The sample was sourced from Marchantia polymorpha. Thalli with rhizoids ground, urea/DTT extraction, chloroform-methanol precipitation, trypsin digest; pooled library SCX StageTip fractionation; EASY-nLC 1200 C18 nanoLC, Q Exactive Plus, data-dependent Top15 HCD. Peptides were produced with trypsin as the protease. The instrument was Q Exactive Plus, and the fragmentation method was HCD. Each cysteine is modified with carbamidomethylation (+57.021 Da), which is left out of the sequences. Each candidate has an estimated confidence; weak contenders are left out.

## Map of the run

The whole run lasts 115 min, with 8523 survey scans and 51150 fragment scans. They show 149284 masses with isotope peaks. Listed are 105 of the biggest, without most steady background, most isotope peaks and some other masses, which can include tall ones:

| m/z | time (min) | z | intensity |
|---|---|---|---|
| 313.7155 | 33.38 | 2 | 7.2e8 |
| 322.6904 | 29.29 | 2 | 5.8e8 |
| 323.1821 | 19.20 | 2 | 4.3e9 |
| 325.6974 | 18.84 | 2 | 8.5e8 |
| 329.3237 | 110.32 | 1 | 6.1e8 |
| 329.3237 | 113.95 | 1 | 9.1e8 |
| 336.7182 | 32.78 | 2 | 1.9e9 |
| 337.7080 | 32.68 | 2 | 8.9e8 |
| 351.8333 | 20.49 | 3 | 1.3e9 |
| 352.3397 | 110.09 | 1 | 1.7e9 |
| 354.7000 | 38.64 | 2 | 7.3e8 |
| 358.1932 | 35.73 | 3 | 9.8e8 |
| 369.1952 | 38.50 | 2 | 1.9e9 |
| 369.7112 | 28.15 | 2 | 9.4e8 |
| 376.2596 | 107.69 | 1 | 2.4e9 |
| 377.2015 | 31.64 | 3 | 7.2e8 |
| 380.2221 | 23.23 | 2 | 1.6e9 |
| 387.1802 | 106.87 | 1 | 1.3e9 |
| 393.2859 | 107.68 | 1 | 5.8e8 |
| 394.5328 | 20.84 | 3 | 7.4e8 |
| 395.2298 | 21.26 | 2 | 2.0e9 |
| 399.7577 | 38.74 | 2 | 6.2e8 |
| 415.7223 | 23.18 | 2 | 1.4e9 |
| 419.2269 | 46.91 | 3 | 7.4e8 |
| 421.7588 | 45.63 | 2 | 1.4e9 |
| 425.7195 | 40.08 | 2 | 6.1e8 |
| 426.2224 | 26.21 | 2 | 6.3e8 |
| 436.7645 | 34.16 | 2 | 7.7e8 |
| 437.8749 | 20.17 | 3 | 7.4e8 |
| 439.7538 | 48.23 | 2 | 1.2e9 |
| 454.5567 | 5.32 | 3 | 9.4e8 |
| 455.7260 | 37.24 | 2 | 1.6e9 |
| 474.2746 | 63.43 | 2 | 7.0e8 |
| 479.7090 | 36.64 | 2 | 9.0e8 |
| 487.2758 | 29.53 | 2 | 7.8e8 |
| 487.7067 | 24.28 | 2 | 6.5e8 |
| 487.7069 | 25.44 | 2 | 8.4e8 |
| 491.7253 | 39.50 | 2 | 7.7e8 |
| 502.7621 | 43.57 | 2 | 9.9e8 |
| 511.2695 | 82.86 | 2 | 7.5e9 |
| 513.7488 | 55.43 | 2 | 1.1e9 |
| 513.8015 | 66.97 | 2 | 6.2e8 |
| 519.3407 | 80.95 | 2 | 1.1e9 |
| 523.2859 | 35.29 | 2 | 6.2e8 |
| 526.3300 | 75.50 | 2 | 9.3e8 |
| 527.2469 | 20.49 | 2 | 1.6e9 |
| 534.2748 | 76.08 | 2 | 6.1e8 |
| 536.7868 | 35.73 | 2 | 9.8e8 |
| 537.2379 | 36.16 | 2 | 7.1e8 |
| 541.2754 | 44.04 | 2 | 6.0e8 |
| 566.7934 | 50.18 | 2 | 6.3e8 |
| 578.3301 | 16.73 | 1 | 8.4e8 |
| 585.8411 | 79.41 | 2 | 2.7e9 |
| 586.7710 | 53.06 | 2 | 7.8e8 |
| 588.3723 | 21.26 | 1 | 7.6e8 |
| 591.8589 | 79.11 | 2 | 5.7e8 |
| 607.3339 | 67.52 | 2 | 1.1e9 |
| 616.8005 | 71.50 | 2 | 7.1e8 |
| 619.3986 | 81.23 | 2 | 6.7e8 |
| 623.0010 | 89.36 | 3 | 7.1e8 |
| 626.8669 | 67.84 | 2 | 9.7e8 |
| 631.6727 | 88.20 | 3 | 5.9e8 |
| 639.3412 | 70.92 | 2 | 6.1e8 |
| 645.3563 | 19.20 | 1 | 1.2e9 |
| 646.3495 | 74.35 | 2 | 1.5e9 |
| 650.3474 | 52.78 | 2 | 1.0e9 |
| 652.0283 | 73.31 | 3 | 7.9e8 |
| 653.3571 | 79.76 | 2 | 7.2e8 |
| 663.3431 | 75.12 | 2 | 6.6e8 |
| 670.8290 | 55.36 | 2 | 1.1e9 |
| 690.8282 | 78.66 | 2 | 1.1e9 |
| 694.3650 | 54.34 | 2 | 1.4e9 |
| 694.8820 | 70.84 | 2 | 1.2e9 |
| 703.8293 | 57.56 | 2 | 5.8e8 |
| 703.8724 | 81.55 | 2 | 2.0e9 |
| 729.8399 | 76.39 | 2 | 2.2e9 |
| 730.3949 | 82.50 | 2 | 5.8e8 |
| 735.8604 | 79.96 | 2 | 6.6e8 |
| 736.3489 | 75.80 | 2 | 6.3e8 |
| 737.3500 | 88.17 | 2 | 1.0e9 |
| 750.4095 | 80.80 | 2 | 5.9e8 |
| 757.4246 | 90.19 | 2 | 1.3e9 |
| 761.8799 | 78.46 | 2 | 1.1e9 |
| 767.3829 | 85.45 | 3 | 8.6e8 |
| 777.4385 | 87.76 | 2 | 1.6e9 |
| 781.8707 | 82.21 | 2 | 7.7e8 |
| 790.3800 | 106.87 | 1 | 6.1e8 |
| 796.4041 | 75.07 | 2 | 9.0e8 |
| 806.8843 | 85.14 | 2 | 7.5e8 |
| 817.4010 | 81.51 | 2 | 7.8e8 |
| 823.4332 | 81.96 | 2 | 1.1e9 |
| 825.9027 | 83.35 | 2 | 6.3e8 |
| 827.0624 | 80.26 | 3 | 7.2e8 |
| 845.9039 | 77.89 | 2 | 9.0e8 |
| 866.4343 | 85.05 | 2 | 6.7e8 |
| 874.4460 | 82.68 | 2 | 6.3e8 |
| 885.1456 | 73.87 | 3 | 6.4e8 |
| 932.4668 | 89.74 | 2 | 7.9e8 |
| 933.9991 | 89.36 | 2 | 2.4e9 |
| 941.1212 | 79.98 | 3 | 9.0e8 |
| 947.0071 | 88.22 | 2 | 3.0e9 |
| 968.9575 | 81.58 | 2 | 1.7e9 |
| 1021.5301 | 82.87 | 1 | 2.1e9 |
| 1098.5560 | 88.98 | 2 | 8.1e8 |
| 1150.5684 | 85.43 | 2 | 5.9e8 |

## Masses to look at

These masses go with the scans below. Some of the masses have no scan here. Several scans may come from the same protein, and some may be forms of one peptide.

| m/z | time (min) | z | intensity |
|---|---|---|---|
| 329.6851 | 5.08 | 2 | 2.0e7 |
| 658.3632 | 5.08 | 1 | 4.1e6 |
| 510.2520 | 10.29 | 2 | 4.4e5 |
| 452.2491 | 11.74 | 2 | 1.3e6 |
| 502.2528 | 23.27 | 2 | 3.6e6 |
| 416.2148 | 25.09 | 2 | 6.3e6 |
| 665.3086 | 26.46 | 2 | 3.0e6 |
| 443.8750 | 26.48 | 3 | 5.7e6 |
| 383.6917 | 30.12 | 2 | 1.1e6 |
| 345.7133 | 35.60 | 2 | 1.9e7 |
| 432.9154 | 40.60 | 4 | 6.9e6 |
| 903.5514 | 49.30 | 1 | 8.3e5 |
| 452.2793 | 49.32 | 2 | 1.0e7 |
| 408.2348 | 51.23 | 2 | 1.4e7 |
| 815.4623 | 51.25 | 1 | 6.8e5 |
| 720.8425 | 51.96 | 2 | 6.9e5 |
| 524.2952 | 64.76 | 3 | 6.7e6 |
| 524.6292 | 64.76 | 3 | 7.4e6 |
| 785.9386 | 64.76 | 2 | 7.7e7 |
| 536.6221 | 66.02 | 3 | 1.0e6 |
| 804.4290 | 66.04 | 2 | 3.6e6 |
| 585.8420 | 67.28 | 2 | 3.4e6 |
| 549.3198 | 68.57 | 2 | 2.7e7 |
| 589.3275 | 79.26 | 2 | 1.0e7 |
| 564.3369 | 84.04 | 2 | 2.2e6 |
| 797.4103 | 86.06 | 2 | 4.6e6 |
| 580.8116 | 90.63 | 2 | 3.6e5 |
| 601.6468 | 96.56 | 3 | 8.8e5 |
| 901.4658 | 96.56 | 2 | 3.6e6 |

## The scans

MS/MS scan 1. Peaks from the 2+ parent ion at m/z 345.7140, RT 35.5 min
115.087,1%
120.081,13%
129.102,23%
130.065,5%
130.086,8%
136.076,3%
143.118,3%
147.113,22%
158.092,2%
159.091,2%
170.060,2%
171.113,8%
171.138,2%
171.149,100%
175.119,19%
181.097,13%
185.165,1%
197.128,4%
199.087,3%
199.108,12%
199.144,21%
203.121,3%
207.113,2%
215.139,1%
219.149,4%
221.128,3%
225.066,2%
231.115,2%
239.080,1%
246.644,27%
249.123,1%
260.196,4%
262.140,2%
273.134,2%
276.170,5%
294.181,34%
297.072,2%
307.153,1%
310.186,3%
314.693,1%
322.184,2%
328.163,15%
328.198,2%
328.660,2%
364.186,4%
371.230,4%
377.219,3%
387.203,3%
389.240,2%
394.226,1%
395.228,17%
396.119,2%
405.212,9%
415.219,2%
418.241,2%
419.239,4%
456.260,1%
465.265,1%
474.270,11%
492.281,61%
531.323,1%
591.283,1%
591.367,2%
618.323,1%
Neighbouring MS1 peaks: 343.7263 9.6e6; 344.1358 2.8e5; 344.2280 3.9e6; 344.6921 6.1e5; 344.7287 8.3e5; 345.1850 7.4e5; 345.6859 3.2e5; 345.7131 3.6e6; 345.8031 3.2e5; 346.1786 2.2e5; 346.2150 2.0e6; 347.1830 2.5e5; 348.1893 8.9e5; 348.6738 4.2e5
Candidate sequences: unidentified

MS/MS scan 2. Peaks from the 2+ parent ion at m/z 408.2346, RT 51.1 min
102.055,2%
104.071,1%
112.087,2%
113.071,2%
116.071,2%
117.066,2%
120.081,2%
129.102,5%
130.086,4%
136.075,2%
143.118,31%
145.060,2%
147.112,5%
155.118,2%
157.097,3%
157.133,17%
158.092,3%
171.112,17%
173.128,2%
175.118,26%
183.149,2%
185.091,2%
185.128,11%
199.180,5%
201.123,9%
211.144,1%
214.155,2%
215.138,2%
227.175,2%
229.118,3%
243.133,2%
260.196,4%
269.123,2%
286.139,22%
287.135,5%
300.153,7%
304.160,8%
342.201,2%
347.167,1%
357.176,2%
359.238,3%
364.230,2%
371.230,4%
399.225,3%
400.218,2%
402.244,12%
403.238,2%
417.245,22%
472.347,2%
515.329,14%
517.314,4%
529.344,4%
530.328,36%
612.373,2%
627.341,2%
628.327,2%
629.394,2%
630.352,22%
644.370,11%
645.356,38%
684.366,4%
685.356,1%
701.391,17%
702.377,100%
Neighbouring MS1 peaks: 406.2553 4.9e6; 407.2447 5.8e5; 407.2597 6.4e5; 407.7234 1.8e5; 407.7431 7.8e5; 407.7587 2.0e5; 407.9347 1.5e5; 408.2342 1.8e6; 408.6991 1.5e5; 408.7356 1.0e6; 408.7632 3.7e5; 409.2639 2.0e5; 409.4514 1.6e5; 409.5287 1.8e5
Candidate sequences:
1) LGDLLER (prob. 99%)
Fragment assignments:
imm(E)	102.06
imm(R-NH3)	112.09
a2	143.12
y1-NH3	158.09
b2	171.11
y1	175.12
int. LL-CO	199.18
int. DL-CO	201.12
int. LE-CO	215.14
int. LL	227.18
int. DL	229.12
int. LE	243.13
b3	286.14
y2-NH3	287.14
y2	304.16
int. DLL	342.20
a4	371.23
b4	399.23
y3-NH3	400.22
y3	417.25
y4	530.33
y5-H2O	627.34
y5-NH3	628.33
y5	645.36
y6-H2O	684.37
y6-NH3	685.36
y6	702.38

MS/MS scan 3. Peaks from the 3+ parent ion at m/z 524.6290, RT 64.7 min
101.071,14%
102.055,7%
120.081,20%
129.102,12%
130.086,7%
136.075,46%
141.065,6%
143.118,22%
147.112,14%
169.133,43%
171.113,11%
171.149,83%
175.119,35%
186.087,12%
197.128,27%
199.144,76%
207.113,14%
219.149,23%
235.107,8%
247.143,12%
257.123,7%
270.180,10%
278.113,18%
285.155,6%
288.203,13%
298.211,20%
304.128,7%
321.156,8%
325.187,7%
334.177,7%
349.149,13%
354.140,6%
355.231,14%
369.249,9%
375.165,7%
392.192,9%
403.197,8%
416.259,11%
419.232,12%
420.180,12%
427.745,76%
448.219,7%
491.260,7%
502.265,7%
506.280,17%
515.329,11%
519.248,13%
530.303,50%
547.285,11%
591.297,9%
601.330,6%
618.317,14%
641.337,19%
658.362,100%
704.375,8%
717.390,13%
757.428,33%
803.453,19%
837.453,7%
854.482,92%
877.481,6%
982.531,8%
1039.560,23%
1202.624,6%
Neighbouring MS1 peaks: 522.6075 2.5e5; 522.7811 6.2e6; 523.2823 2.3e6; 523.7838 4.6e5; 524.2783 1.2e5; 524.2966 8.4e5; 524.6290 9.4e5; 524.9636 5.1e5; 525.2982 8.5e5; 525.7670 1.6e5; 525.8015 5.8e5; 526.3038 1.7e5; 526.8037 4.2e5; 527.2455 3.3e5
Candidate sequences:
1) VVVAYGGAPVQNQLR with an M+1 precursor (prob. 99%)
Fragment assignments:
imm(Q)	101.07
imm(Y)	136.08
int. VA-CO	143.12
int. PV-CO	169.13
int. VA	171.11
a2	171.15
y1	175.12
int. GGA	186.09
int. PV	197.13
b2	199.14
int. AY-CO	207.11
int. AY	235.11
int. VVA	270.18
int. YGG	278.11
y2	288.20
b3	298.21
int. PVQ	325.19
int. VAY	334.18
int. AYGG	349.15
b4	369.25
y3	416.26
y7-NH3++	419.23
y7++	427.75
y4	530.30
y5-NH3	641.34
y5	658.36
b8	717.39
y6	757.43
y7-NH3	837.45
y7	854.48
y9	982.53
y10	1039.56
y11	1202.62

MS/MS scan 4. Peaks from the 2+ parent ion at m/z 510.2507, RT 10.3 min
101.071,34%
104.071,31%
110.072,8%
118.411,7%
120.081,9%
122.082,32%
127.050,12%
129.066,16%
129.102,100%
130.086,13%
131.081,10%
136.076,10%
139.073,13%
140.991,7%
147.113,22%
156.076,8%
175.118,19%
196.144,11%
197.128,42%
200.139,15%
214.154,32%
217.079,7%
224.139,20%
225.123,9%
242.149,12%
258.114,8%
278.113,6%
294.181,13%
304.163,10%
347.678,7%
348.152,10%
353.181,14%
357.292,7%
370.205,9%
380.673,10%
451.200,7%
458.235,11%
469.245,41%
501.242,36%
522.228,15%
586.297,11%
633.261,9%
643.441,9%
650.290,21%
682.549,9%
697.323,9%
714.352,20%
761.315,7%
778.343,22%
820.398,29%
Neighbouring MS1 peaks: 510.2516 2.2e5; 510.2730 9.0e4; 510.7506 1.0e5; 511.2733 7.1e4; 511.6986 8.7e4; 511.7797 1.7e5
Candidate sequences:
1) QLQQAM[+15.9949]ER (prob. 99%)
Fragment assignments:
a1	101.07
y1	175.12
a2	214.15
b2-H2O	224.14
b2-NH3	225.12
b2	242.15
y2	304.16
b3-NH3	353.18
b3	370.21
y6-H2O++	380.67
y3	451.20
y4-CH4SO	458.24
precursor-H2O++	501.24
y4	522.23
y5-NH3	633.26
y5	650.29
y6-CH4SO	714.35
y6-NH3	761.32
y6	778.34

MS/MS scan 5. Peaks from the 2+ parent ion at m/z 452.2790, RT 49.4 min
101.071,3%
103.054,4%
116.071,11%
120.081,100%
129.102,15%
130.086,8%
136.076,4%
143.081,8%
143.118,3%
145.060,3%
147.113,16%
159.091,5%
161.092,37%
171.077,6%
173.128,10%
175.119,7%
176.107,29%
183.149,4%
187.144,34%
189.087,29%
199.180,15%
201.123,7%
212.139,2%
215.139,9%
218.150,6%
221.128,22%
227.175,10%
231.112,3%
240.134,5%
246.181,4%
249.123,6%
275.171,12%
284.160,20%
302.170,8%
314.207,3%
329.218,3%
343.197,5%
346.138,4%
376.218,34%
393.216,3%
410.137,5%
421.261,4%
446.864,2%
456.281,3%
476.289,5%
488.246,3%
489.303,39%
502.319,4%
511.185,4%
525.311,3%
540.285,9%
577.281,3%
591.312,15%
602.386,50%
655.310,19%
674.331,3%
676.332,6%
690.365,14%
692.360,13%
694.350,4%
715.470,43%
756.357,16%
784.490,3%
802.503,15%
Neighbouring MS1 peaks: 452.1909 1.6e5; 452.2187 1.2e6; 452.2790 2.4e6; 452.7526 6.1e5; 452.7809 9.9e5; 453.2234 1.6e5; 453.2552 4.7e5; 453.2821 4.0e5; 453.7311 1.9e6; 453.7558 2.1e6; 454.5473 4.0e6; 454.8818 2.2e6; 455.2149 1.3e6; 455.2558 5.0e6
Candidate sequences:
1) TSLLITGAK (prob. 99%)
Fragment assignments:
y1-H2O	129.10
y1-NH3	130.09
y1	147.11
a2	161.09
b2-H2O	171.08
int. IT-CO	187.14
b2	189.09
int. LL-CO	199.18
y2-NH3	201.12
int. IT	215.14
y2	218.15
int. LL	227.18
y3	275.17
b3-H2O	284.16
b3	302.17
int. SLL	314.21
int. ITGA	343.20
y4	376.22
y5	489.30
y6	602.39
y7	715.47
y8-H2O	784.49
y8	802.50
Further peaks fit a co-eluting peptide: FTDFM[+15.9949]VK (2+, m/z 452.22): y2 246.18, b2 249.12, y3 393.22, y4 540.29, y5 655.31, y6 756.36

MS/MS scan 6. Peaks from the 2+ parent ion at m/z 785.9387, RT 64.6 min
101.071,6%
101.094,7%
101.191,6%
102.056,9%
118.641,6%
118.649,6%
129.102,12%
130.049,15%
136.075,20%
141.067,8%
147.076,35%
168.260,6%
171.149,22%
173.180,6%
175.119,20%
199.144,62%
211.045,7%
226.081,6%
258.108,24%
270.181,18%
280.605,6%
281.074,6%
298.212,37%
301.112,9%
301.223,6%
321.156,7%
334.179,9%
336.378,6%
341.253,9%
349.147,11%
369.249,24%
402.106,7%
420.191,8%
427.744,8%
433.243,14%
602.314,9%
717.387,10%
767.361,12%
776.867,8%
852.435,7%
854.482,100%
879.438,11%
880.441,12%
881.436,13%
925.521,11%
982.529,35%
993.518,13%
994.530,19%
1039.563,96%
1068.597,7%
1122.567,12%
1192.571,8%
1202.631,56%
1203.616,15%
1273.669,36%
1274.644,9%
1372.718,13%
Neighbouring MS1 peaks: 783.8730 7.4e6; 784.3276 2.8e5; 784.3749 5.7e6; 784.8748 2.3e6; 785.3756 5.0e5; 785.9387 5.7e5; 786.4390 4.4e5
Candidate sequences:
1) VVVAYGGAPVQNQLR (prob. 99%)
Fragment assignments:
imm(Q)	101.07
imm(Y)	136.08
a2	171.15
y1	175.12
b2	199.14
int. VVA	270.18
b3	298.21
a4	341.25
int. AYGG	349.15
b4	369.25
y7++	427.74
int. VVAY	433.24
b8	717.39
y7	854.48
y8	925.52
y10	1039.56
y11	1202.63
y12	1273.67
y13	1372.72

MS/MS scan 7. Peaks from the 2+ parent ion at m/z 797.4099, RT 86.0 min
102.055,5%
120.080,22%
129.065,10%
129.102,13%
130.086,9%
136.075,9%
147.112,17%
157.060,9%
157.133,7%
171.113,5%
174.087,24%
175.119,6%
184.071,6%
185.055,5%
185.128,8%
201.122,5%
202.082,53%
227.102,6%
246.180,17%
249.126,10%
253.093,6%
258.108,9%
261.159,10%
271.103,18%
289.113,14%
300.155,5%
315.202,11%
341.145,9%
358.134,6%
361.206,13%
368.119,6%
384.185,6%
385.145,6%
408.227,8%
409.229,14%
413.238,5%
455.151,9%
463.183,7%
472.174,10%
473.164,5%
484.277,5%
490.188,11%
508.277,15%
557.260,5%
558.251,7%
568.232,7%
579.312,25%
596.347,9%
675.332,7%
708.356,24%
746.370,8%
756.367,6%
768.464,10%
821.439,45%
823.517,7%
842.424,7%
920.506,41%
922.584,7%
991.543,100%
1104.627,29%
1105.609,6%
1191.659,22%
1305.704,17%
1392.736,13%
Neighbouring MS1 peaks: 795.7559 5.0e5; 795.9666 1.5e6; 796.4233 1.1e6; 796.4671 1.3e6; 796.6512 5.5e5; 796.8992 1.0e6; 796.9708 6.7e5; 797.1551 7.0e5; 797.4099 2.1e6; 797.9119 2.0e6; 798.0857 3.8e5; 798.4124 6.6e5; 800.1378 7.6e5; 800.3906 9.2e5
Candidate sequences:
1) NSSNSIAVLEAFDVK (prob. 99%)
Fragment assignments:
imm(E)	102.06
imm(F)	120.08
y1-H2O	129.10
y1-NH3	130.09
y1	147.11
int. IA-CO	157.13
int. AV	171.11
a2	174.09
b2-H2O	184.07
b2-NH3	185.06
int. IA	185.13
int. SI	201.12
b2	202.08
y2	246.18
b3-H2O	271.10
b3	289.11
y3	361.21
b4-H2O	385.15
int. AVLE	413.24
int. EAFD	463.18
b5-H2O	472.17
b5-NH3	473.16
b5	490.19
y4	508.28
y5	579.31
y6	708.36
y7	821.44
y8	920.51
y9	991.54
y10	1104.63
y11	1191.66
y12	1305.70
y13	1392.74

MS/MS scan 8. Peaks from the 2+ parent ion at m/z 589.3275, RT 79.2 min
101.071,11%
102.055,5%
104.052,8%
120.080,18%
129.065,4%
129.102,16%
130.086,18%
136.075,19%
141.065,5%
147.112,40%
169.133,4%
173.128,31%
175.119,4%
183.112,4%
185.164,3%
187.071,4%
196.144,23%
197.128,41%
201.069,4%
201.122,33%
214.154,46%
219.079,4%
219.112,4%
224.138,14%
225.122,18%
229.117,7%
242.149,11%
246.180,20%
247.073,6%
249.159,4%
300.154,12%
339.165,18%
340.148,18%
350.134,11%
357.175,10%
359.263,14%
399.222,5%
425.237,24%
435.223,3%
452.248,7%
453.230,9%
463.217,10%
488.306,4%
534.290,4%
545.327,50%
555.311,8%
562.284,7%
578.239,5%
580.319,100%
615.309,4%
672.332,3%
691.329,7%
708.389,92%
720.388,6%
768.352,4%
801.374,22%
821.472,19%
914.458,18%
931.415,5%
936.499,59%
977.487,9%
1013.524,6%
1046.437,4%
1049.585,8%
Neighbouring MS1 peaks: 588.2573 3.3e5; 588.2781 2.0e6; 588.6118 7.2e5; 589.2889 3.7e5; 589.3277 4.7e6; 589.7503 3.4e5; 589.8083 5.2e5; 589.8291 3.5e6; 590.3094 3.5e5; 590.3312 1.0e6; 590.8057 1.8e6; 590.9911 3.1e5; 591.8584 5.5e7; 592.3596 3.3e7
Candidate sequences:
1) QLDIYGELVK (prob. 99%)
Fragment assignments:
a1	101.07
imm(E)	102.06
y1-H2O	129.10
y1-NH3	130.09
imm(Y)	136.08
y1	147.11
int. GE	187.07
int. LD-CO	201.12
a2	214.15
b2-H2O	224.14
b2-NH3	225.12
int. LD	229.12
b2	242.15
y2	246.18
int. GEL	300.15
b3-H2O	339.17
b3-NH3	340.15
int. YGE	350.13
b3	357.18
y3	359.26
int. GELV	399.22
b4-H2O	452.25
b4-NH3	453.23
int. IYGE	463.22
y4	488.31
y5	545.33
precursor-H2O++	580.32
b5-H2O	615.31
b6-H2O	672.33
y6	708.39
b7-H2O	801.37
y7	821.47
b8-H2O	914.46
y8	936.50
b9-H2O	1013.52
y9	1049.59

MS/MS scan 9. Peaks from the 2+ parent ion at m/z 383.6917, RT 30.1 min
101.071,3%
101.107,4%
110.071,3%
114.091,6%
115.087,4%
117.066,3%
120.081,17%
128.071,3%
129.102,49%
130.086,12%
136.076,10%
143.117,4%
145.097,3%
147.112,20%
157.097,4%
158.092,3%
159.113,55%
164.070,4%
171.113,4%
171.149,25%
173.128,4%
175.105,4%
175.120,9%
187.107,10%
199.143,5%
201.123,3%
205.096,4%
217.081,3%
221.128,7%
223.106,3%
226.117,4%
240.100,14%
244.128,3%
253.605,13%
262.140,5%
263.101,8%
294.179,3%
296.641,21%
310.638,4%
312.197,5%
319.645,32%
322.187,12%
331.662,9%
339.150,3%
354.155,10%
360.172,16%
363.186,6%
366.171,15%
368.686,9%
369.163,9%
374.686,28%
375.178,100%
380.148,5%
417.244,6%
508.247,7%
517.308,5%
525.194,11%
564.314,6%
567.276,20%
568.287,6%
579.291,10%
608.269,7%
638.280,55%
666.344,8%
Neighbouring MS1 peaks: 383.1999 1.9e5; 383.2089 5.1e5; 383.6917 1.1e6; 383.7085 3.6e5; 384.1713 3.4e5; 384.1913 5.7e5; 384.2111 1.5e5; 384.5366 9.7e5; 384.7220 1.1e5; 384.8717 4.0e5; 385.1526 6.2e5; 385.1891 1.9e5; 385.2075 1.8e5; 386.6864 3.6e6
Candidate sequences: unidentified

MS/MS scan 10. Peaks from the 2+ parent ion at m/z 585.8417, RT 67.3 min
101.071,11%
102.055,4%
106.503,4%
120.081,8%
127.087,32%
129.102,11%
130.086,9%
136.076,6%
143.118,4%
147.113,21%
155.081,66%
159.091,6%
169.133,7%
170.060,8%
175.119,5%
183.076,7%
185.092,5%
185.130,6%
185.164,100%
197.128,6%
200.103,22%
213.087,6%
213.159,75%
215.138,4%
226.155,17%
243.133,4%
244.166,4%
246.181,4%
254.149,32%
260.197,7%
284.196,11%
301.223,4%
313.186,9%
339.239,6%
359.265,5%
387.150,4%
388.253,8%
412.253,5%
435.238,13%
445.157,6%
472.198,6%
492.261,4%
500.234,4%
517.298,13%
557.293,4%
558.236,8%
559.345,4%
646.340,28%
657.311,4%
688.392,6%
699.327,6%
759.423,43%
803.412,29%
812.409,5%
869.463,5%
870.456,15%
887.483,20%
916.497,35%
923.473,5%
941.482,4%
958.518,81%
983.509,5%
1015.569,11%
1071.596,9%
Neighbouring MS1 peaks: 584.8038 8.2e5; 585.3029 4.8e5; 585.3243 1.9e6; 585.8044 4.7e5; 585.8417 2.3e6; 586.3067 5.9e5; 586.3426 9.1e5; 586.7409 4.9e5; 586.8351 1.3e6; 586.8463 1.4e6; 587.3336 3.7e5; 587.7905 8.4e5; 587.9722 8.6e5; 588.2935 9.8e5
Candidate sequences:
1) VLAQIEEQLK (prob. 99%)
Fragment assignments:
imm(Q)	101.07
imm(E)	102.06
y1-H2O	129.10
y1-NH3	130.09
y1	147.11
int. LA	185.13
a2	185.16
int. AQ	200.10
b2	213.16
int. IE-CO	215.14
int. IE	243.13
y2	260.20
b3	284.20
int. LAQ	313.19
int. EEQ	387.15
y3	388.25
b4	412.25
y7-H2O++	435.24
int. QIEE	500.23
y4	517.30
y5	646.34
y6	759.42
y7-H2O	869.46
y7-NH3	870.46
y7	887.48
y8	958.52
y9	1071.60

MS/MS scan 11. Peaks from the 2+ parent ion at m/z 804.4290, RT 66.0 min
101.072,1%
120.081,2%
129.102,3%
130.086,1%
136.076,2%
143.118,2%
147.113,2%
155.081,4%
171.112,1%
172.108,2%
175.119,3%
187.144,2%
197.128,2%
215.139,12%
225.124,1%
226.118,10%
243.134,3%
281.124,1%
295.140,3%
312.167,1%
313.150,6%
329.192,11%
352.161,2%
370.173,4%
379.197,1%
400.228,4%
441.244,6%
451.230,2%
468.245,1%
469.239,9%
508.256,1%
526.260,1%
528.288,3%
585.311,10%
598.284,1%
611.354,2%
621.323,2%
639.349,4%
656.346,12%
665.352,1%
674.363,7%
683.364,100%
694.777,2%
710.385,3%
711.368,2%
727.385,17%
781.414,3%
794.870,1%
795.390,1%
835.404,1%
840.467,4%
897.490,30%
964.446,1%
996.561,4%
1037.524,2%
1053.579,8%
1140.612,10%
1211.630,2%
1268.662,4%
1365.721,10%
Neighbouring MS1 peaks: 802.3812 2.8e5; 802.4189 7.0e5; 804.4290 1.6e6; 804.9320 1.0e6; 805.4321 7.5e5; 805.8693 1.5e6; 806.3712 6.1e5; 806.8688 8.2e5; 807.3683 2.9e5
Candidate sequences:
1) EIPGASGVGLAAGGAAPGR (prob. 99%)
Fragment assignments:
int. GL-CO	143.12
int. PG	155.08
int. GL	171.11
y1	175.12
a2	215.14
b2-H2O	225.12
int. PGA	226.12
b2	243.13
y3-NH3	312.17
int. PGAS	313.15
y3	329.19
int. PGASG	370.17
b4-H2O	379.20
y4	400.23
b5	468.25
int. PGASGV	469.24
y6	528.29
y7	585.31
y8	656.35
y17-H2O++	674.36
y17++	683.36
b8	711.37
y9	727.39
y10	840.47
y11	897.49
y12	996.56
y13	1053.58
y14	1140.61
y16	1268.66
y17	1365.72

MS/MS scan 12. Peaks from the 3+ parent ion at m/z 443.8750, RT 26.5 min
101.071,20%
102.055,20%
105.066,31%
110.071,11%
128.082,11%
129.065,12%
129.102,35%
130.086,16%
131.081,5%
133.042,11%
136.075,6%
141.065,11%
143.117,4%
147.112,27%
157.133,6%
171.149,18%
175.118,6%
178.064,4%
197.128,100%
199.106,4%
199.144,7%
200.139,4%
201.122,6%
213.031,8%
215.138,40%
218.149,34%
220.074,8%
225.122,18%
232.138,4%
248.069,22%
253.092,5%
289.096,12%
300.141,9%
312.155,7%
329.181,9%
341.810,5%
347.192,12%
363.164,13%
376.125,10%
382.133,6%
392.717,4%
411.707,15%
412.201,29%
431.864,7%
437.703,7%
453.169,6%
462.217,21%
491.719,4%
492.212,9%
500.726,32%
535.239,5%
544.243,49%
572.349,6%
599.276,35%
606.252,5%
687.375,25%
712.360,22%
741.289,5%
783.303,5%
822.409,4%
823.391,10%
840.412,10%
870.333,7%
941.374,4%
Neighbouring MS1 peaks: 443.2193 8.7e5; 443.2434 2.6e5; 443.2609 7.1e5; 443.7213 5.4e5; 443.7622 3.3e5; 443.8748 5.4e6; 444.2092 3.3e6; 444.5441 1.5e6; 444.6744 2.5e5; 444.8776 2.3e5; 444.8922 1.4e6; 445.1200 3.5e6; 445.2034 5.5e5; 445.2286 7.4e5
Candidate sequences:
1) ELSCQIHDEAK (prob. 99%)
Fragment assignments:
imm(Q)	101.07
a1	102.06
imm(H)	110.07
y1-H2O	129.10
y1-NH3	130.09
imm(C(cam))	133.04
y1	147.11
y2-H2O	200.14
y2-NH3	201.12
a2	215.14
y2	218.15
int. SC-CO	220.07
b2-H2O	225.12
int. SC	248.07
int. HD	253.09
int. CQ	289.10
y5++	300.14
b3-H2O	312.16
y3-H2O	329.18
y3	347.19
y9+++	363.16
int. SCQ	376.13
int. HDE	382.13
y7-H2O++	411.71
y7-NH3++	412.20
int. HDEA	453.17
y4	462.22
y8-H2O++	491.72
b8++	492.21
y8++	500.73
y9-H2O++	535.24
y9++	544.24
y5	599.28
y6	712.36
y7-H2O	822.41
y7-NH3	823.39
y7	840.41

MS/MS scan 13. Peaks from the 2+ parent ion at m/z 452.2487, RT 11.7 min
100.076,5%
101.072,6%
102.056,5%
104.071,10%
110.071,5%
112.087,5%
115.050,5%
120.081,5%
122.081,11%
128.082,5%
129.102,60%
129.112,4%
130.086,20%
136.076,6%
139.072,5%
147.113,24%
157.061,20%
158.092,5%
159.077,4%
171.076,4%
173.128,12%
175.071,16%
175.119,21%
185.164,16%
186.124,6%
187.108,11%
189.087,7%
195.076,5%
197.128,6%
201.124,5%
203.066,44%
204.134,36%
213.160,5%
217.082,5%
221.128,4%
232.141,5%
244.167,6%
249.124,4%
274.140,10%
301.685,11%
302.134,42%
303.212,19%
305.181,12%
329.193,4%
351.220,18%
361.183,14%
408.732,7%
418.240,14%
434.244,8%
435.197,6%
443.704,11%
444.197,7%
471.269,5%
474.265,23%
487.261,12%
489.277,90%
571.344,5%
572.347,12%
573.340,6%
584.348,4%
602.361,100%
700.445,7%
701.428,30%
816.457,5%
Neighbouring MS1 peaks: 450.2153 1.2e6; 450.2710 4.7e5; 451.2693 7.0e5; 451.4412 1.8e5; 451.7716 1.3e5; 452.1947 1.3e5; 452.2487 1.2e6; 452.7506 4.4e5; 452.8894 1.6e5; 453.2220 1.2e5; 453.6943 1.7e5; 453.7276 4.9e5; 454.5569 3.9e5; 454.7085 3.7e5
Candidate sequences:
1) SDVLADRK (prob. 99%)
Fragment assignments:
imm(R-NH3)	112.09
y1-H2O	129.10
imm(R)	129.11
y1-NH3	130.09
y1	147.11
a2	175.07
int. VL-CO	185.16
b2	203.07
int. VL	213.16
a3	274.14
y5++	301.69
b3	302.13
y2	303.21
y6++	351.22
y7++	408.73
y3	418.24
y4-H2O	471.27
y4	489.28
y5-H2O	584.35
y5	602.36
y6	701.43
y7	816.46

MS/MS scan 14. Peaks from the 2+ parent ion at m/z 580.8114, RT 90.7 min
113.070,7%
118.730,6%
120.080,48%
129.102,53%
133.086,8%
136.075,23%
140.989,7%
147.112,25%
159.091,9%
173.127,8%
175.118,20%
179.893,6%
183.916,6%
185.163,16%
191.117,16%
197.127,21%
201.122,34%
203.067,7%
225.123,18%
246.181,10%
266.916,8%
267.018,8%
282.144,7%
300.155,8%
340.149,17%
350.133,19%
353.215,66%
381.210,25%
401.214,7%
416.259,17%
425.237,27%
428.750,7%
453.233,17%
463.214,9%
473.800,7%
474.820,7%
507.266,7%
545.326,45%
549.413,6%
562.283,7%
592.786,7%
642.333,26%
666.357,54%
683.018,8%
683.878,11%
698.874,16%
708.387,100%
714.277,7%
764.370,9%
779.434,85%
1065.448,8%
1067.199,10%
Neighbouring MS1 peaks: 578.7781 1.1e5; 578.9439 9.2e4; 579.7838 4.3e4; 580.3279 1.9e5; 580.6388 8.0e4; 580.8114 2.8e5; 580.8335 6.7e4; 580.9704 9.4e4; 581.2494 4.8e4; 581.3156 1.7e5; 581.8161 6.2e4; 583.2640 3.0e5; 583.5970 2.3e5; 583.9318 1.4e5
Against scan 8, the neutral mass is about 17.03 Da lighter. Shared peaks include that scan's y1, y2, y5 and y6. Shifted by that mass: scan 8's b2 to 225.12, b3 to 340.15.
Candidate sequences:
1) [-17.0265]-QLDIYGELVK (prob. 99%)
Fragment assignments:
y1-H2O	129.10
imm(Y)	136.08
y1	147.11
a2	197.13
b2	225.12
y2	246.18
int. GEL-H2O	282.14
int. GEL	300.16
b3	340.15
int. YGE	350.13
a4	425.24
b4	453.23
int. IYGE	463.21
y5	545.33
y6	708.39

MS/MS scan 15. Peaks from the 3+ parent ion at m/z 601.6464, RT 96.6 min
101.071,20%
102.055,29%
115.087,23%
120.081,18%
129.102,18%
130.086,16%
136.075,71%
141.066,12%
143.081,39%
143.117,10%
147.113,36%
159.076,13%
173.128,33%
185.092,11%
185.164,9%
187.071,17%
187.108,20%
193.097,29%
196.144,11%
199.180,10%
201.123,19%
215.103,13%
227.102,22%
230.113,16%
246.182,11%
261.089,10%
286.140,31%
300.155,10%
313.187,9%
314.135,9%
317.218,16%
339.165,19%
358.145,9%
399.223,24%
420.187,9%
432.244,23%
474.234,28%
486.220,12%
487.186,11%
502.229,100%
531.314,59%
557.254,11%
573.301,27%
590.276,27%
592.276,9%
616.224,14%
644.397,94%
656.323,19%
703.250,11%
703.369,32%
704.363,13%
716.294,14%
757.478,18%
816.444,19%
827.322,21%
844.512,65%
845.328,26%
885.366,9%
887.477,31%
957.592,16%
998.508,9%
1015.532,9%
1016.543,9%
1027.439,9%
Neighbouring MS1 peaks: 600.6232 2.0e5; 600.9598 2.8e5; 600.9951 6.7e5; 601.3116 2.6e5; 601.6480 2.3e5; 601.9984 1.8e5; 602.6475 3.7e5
Candidate sequences:
1) AASPEMEEISLLVDAVK with an M+1 precursor (prob. 99%)
Fragment assignments:
imm(E)	102.06
a2	115.09
y1-H2O	129.10
y1-NH3	130.09
b2	143.08
y1	147.11
b3	230.11
y2	246.18
int. VDA	286.14
int. SPE	314.14
y3	317.22
int. PEM	358.15
int. LVDA	399.22
y4	432.24
int. PEME	487.19
y5	531.31
int. PEMEE	616.22
y6	644.40
b7	716.29
y7	757.48
b8-H2O	827.32
y8	844.51
b8	845.33
y9	957.59
b10-H2O	1027.44

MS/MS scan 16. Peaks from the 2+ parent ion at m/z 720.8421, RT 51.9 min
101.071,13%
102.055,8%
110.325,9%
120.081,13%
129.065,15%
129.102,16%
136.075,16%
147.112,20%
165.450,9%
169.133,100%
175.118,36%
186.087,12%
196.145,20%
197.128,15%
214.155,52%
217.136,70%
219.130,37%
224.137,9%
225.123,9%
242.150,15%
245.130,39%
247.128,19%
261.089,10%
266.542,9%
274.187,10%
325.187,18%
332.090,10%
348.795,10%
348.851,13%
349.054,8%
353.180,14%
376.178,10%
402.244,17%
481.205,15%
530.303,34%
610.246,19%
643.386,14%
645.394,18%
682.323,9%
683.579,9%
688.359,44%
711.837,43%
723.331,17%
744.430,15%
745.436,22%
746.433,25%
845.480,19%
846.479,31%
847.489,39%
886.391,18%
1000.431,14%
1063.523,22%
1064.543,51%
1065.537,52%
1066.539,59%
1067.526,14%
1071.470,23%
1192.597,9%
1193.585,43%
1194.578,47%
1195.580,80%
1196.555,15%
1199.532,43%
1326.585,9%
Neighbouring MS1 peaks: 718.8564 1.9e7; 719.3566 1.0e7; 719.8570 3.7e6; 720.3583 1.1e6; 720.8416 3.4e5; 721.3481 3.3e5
Candidate sequences:
1) QIGAANYIECSSK (prob. 99%)
Fragment assignments:
a1	101.07
imm(E)	102.06
y1-H2O	129.10
imm(Y)	136.08
y1	147.11
a2	214.16
b2-H2O	224.14
b2-NH3	225.12
b2	242.15
b4-NH3	353.18
y4	481.21
y5	610.25
precursor-H2O++	711.84
y6	723.33
y7	886.39
y8	1000.43
y9	1071.47
y11	1199.53

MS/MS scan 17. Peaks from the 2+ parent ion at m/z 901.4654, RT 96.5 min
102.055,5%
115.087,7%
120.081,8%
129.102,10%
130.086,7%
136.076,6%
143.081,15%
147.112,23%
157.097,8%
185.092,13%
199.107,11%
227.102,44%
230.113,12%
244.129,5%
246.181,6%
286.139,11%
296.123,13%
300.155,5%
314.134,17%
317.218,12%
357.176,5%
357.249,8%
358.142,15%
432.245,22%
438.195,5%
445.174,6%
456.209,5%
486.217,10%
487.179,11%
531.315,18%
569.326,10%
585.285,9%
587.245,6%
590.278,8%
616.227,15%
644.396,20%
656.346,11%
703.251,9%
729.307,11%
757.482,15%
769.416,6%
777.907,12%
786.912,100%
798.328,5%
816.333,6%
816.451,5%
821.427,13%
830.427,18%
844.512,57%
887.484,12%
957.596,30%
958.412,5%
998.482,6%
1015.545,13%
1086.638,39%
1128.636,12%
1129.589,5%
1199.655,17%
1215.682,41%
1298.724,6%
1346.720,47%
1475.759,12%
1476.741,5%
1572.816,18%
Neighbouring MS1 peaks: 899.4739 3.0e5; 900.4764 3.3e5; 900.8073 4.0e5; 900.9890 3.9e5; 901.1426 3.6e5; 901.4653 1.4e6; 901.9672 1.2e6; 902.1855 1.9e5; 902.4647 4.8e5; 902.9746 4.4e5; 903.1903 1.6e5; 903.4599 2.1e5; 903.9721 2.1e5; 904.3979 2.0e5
Candidate sequences:
1) AASPEMEEISLLVDAVK (prob. 99%)
Fragment assignments:
imm(E)	102.06
a2	115.09
y1-H2O	129.10
y1-NH3	130.09
b2	143.08
y1	147.11
int. SP-CO	157.10
int. SP	185.09
int. PE-CO	199.11
int. PE	227.10
b3	230.11
y2	246.18
int. VDA	286.14
int. SPE-H2O	296.12
int. SPE	314.13
y3	317.22
int. PEM	358.14
y4	432.25
b5-H2O	438.20
int. SPEM	445.17
b5	456.21
y5	531.32
b6	587.25
int. PEMEE	616.23
y6	644.40
int. PEMEEI	729.31
y7	757.48
y14-H2O++	777.91
y14++	786.91
y15-H2O++	821.43
y15++	830.43
y8	844.51
y9	957.60
b9	958.41
y10	1086.64
y11	1215.68
y12	1346.72
y13	1475.76
y14	1572.82

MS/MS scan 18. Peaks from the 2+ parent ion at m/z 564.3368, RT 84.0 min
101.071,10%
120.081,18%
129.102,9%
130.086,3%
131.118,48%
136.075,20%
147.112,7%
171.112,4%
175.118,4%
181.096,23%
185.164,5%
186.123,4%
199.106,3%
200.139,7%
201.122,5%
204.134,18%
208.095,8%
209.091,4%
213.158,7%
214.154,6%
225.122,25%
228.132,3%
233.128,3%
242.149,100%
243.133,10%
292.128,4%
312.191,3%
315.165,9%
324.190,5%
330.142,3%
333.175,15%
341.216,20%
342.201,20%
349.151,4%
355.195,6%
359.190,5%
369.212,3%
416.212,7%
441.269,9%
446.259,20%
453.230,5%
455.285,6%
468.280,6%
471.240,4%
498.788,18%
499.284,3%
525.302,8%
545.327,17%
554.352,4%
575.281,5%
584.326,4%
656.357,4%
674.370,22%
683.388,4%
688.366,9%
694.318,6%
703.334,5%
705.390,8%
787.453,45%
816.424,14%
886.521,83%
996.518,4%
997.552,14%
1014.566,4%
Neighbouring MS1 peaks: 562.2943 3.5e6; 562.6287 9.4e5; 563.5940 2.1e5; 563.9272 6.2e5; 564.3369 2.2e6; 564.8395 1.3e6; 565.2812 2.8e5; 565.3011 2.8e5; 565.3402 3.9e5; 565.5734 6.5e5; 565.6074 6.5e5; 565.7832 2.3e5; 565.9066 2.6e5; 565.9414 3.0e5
Candidate sequences:
1) LQVLEVLEGK (prob. 99%)
Fragment assignments:
imm(Q)	101.07
y1-H2O	129.10
y1-NH3	130.09
y1	147.11
int. VL-CO	185.16
y2-H2O	186.12
int. QV-CO	200.14
y2	204.13
int. VL	213.16
a2	214.15
b2-NH3	225.12
int. QV	228.13
b2	242.15
int. LE	243.13
y3-H2O	315.17
b3-NH3	324.19
y3	333.18
b3	341.22
int. VLE	342.20
int. VLEV	441.27
y4	446.26
int. LEVL	455.29
int. EVLE	471.24
y9-H2O++	498.79
y9-NH3++	499.28
y5	545.33
y6-H2O	656.36
y6	674.37
y7	787.45
y8	886.52
y9-NH3	997.55

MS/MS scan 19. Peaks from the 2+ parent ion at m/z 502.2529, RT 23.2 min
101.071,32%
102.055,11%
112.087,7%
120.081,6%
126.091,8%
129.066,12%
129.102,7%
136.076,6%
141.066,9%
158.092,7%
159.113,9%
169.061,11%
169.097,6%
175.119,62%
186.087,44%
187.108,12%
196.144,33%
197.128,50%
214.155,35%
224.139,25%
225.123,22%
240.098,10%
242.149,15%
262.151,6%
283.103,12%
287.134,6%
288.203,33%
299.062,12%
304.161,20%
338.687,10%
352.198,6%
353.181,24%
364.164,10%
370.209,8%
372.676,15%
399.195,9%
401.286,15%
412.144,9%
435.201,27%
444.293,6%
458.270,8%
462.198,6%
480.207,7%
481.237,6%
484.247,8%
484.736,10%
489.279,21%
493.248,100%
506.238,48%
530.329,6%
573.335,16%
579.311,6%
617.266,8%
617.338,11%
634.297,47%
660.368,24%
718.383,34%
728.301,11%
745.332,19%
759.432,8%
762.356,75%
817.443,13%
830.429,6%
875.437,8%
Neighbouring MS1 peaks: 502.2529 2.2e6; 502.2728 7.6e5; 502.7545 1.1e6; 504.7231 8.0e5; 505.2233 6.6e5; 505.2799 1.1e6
Compared with scan 4, the neutral mass is about 16.00 Da lighter. Recurring here: that scan's b2, b3, y1 and y2. Shifted by that mass: that scan's y3 to 435.20, y4 to 506.24, y5 to 634.30, y6 to 762.36.
Candidate sequences:
1) QLQQAMER (prob. 99%)
Fragment assignments:
a1	101.07
imm(E)	102.06
imm(R-NH3)	112.09
y1-NH3	158.09
y1	175.12
a2	214.16
b2-H2O	224.14
b2-NH3	225.12
b2	242.15
y2-NH3	287.13
y2	304.16
b3-H2O	352.20
b3-NH3	353.18
b3	370.21
y6-H2O++	372.68
y3	435.20
b4-NH3	481.24
precursor-H2O++	493.25
y4	506.24
y5-NH3	617.27
y5	634.30
y6-NH3	745.33
y6	762.36
y7	875.44

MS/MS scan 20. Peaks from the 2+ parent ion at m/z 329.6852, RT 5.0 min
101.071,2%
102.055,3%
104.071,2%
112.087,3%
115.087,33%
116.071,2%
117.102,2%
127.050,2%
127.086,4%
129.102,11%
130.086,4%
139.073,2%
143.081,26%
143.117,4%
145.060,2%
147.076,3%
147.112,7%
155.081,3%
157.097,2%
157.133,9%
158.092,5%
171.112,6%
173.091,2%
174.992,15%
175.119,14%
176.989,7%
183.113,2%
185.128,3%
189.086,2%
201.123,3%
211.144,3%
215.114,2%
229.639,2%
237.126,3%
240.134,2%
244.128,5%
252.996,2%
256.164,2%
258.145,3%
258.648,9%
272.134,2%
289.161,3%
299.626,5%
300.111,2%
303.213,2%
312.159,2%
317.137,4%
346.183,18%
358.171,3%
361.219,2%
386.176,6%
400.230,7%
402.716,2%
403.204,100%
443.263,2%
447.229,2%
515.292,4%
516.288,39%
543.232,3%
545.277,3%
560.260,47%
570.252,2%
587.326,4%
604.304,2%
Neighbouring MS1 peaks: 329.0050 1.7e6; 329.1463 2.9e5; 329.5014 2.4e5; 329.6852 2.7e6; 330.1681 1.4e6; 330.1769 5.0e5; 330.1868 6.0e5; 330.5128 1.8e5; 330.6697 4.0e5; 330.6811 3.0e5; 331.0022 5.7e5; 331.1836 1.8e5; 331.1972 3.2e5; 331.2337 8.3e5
Candidate sequences:
1) AALGGGGR (prob. 99%)
Fragment assignments:
imm(R-NH3)	112.09
a2	115.09
b2	143.08
int. LG-CO	143.12
int. AL-CO	157.13
y1-NH3	158.09
int. LG	171.11
y1	175.12
int. AL	185.13
y2-NH3	215.11
b3	256.16
y6++	258.65
y3-NH3	272.13
y3	289.16
y4	346.18
y5-NH3	386.18
y5	403.20
y6	516.29
y7	587.33

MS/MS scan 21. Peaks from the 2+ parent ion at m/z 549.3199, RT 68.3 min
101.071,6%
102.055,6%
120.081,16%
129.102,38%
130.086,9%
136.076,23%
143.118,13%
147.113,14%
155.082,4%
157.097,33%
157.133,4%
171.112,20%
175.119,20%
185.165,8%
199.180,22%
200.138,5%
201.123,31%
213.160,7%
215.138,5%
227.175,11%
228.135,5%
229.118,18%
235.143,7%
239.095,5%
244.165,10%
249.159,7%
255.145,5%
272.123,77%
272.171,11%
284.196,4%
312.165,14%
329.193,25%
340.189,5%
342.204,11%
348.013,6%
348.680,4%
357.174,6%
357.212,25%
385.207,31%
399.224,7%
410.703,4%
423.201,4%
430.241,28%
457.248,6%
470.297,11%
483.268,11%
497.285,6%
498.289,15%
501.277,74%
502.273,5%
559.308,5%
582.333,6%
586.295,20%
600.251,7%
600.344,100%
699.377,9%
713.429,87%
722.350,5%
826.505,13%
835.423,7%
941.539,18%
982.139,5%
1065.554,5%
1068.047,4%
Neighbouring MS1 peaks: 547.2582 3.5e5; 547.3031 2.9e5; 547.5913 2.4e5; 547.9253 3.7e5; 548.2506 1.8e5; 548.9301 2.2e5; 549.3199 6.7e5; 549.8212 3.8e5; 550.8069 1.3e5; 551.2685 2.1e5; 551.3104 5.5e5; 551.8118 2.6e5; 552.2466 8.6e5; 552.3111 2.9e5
Candidate sequences:
1) GVDIIVATPGR (prob. 50%)
2) GVDILVATPGR (prob. 50%)
The I/L forms fit the peaks equally well.
Fragment assignments for the leading candidate:
a2	129.10
int. VA-CO	143.12
int. PG	155.08
b2	157.10
int. VA	171.11
y1	175.12
int. IV-CO	185.17
int. II-CO	199.18
int. DI-CO	201.12
int. IV	213.16
int. II	227.18
int. DI	229.12
b3	272.12
int. IVA	284.20
y3-NH3	312.17
y3	329.19
int. DII	342.20
a4	357.21
b4	385.21
y4	430.24
a5	470.30
y5-H2O	483.27
b5	498.29
y5	501.28
y6-H2O	582.33
y6	600.34
y7	713.43
y8	826.51
y9	941.54

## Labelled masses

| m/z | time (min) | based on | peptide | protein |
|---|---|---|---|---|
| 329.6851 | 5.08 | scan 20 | AALGGGGR | RNA helicase (A0A2R6XGR8) |
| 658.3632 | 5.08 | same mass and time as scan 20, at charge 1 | AALGGGGR | RNA helicase (A0A2R6XGR8) |
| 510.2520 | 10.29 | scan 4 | QLQQAM[+15.9949]ER | G domain-containing protein (A0A176WAI1) |
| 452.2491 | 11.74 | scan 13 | SDVLADRK | G domain-containing protein (A0A176WAI1) |
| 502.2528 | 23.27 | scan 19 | QLQQAMER | G domain-containing protein (A0A176WAI1) |
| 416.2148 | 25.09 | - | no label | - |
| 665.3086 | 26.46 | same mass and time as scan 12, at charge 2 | ELSCQIHDEAK | RNA helicase (A0A2R6XGR8) |
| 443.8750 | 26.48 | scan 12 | ELSCQIHDEAK | RNA helicase (A0A2R6XGR8) |
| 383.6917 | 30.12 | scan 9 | no label | - |
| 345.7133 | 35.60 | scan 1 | no label | - |
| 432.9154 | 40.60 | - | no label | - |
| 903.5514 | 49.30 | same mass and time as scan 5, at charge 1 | TSLLITGAK | G domain-containing protein (A0A176WAI1) |
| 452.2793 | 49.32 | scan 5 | TSLLITGAK | G domain-containing protein (A0A176WAI1) |
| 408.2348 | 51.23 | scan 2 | LGDLLER | RNA helicase (A0A2R6XGR8) |
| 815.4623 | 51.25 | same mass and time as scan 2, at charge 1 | LGDLLER | RNA helicase (A0A2R6XGR8) |
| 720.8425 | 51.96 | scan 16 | QIGAANYIECSSK | Uncharacterized protein (A0A176WR15) |
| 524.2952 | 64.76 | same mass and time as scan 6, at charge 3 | VVVAYGGAPVQNQLR | RNA helicase (A0A2R6XGR8) |
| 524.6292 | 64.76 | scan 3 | VVVAYGGAPVQNQLR with an M+1 precursor | RNA helicase (A0A2R6XGR8) |
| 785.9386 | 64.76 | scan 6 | VVVAYGGAPVQNQLR | RNA helicase (A0A2R6XGR8) |
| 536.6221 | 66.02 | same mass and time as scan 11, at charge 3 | EIPGASGVGLAAGGAAPGR | RNA helicase (A0A2R6XGR8) |
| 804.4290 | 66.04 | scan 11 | EIPGASGVGLAAGGAAPGR | RNA helicase (A0A2R6XGR8) |
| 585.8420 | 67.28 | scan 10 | VLAQIEEQLK | G domain-containing protein (A0A176WAI1) |
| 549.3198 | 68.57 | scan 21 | GVDIIVATPGR (I or L uncertain) | RNA helicase (A0A2R6XGR8) |
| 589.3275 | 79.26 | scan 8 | QLDIYGELVK | G domain-containing protein (A0A176WAI1) |
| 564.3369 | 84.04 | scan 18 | LQVLEVLEGK | G domain-containing protein (A0A176WAI1) |
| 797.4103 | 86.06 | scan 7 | NSSNSIAVLEAFDVK | G domain-containing protein (A0A176WAI1) |
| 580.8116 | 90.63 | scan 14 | [-17.0265]-QLDIYGELVK | G domain-containing protein (A0A176WAI1) |
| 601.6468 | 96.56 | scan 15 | AASPEMEEISLLVDAVK with an M+1 precursor | G domain-containing protein (A0A176WAI1) |
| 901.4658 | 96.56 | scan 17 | AASPEMEEISLLVDAVK | G domain-containing protein (A0A176WAI1) |

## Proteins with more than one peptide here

- Scans 2, 3, 6, 11, 12, 20 and 21: 6 peptides of RNA helicase (MARPO_0015s0089, A0A2R6XGR8). These scans cover residues 92-110, 289-299, 309-323, 328-345 and 596-603 of its 659 residues.
- Scans 4, 5, 7, 8, 10, 13, 14, 15, 17, 18 and 19: 8 peptides of G domain-containing protein (AXG93_509s1460, A0A176WAI1). These scans cover residues 208-217, 485-501, 643-650, 769-778, 795-803, 871-880, 911-925 and 1005-1012 of its 1069 residues.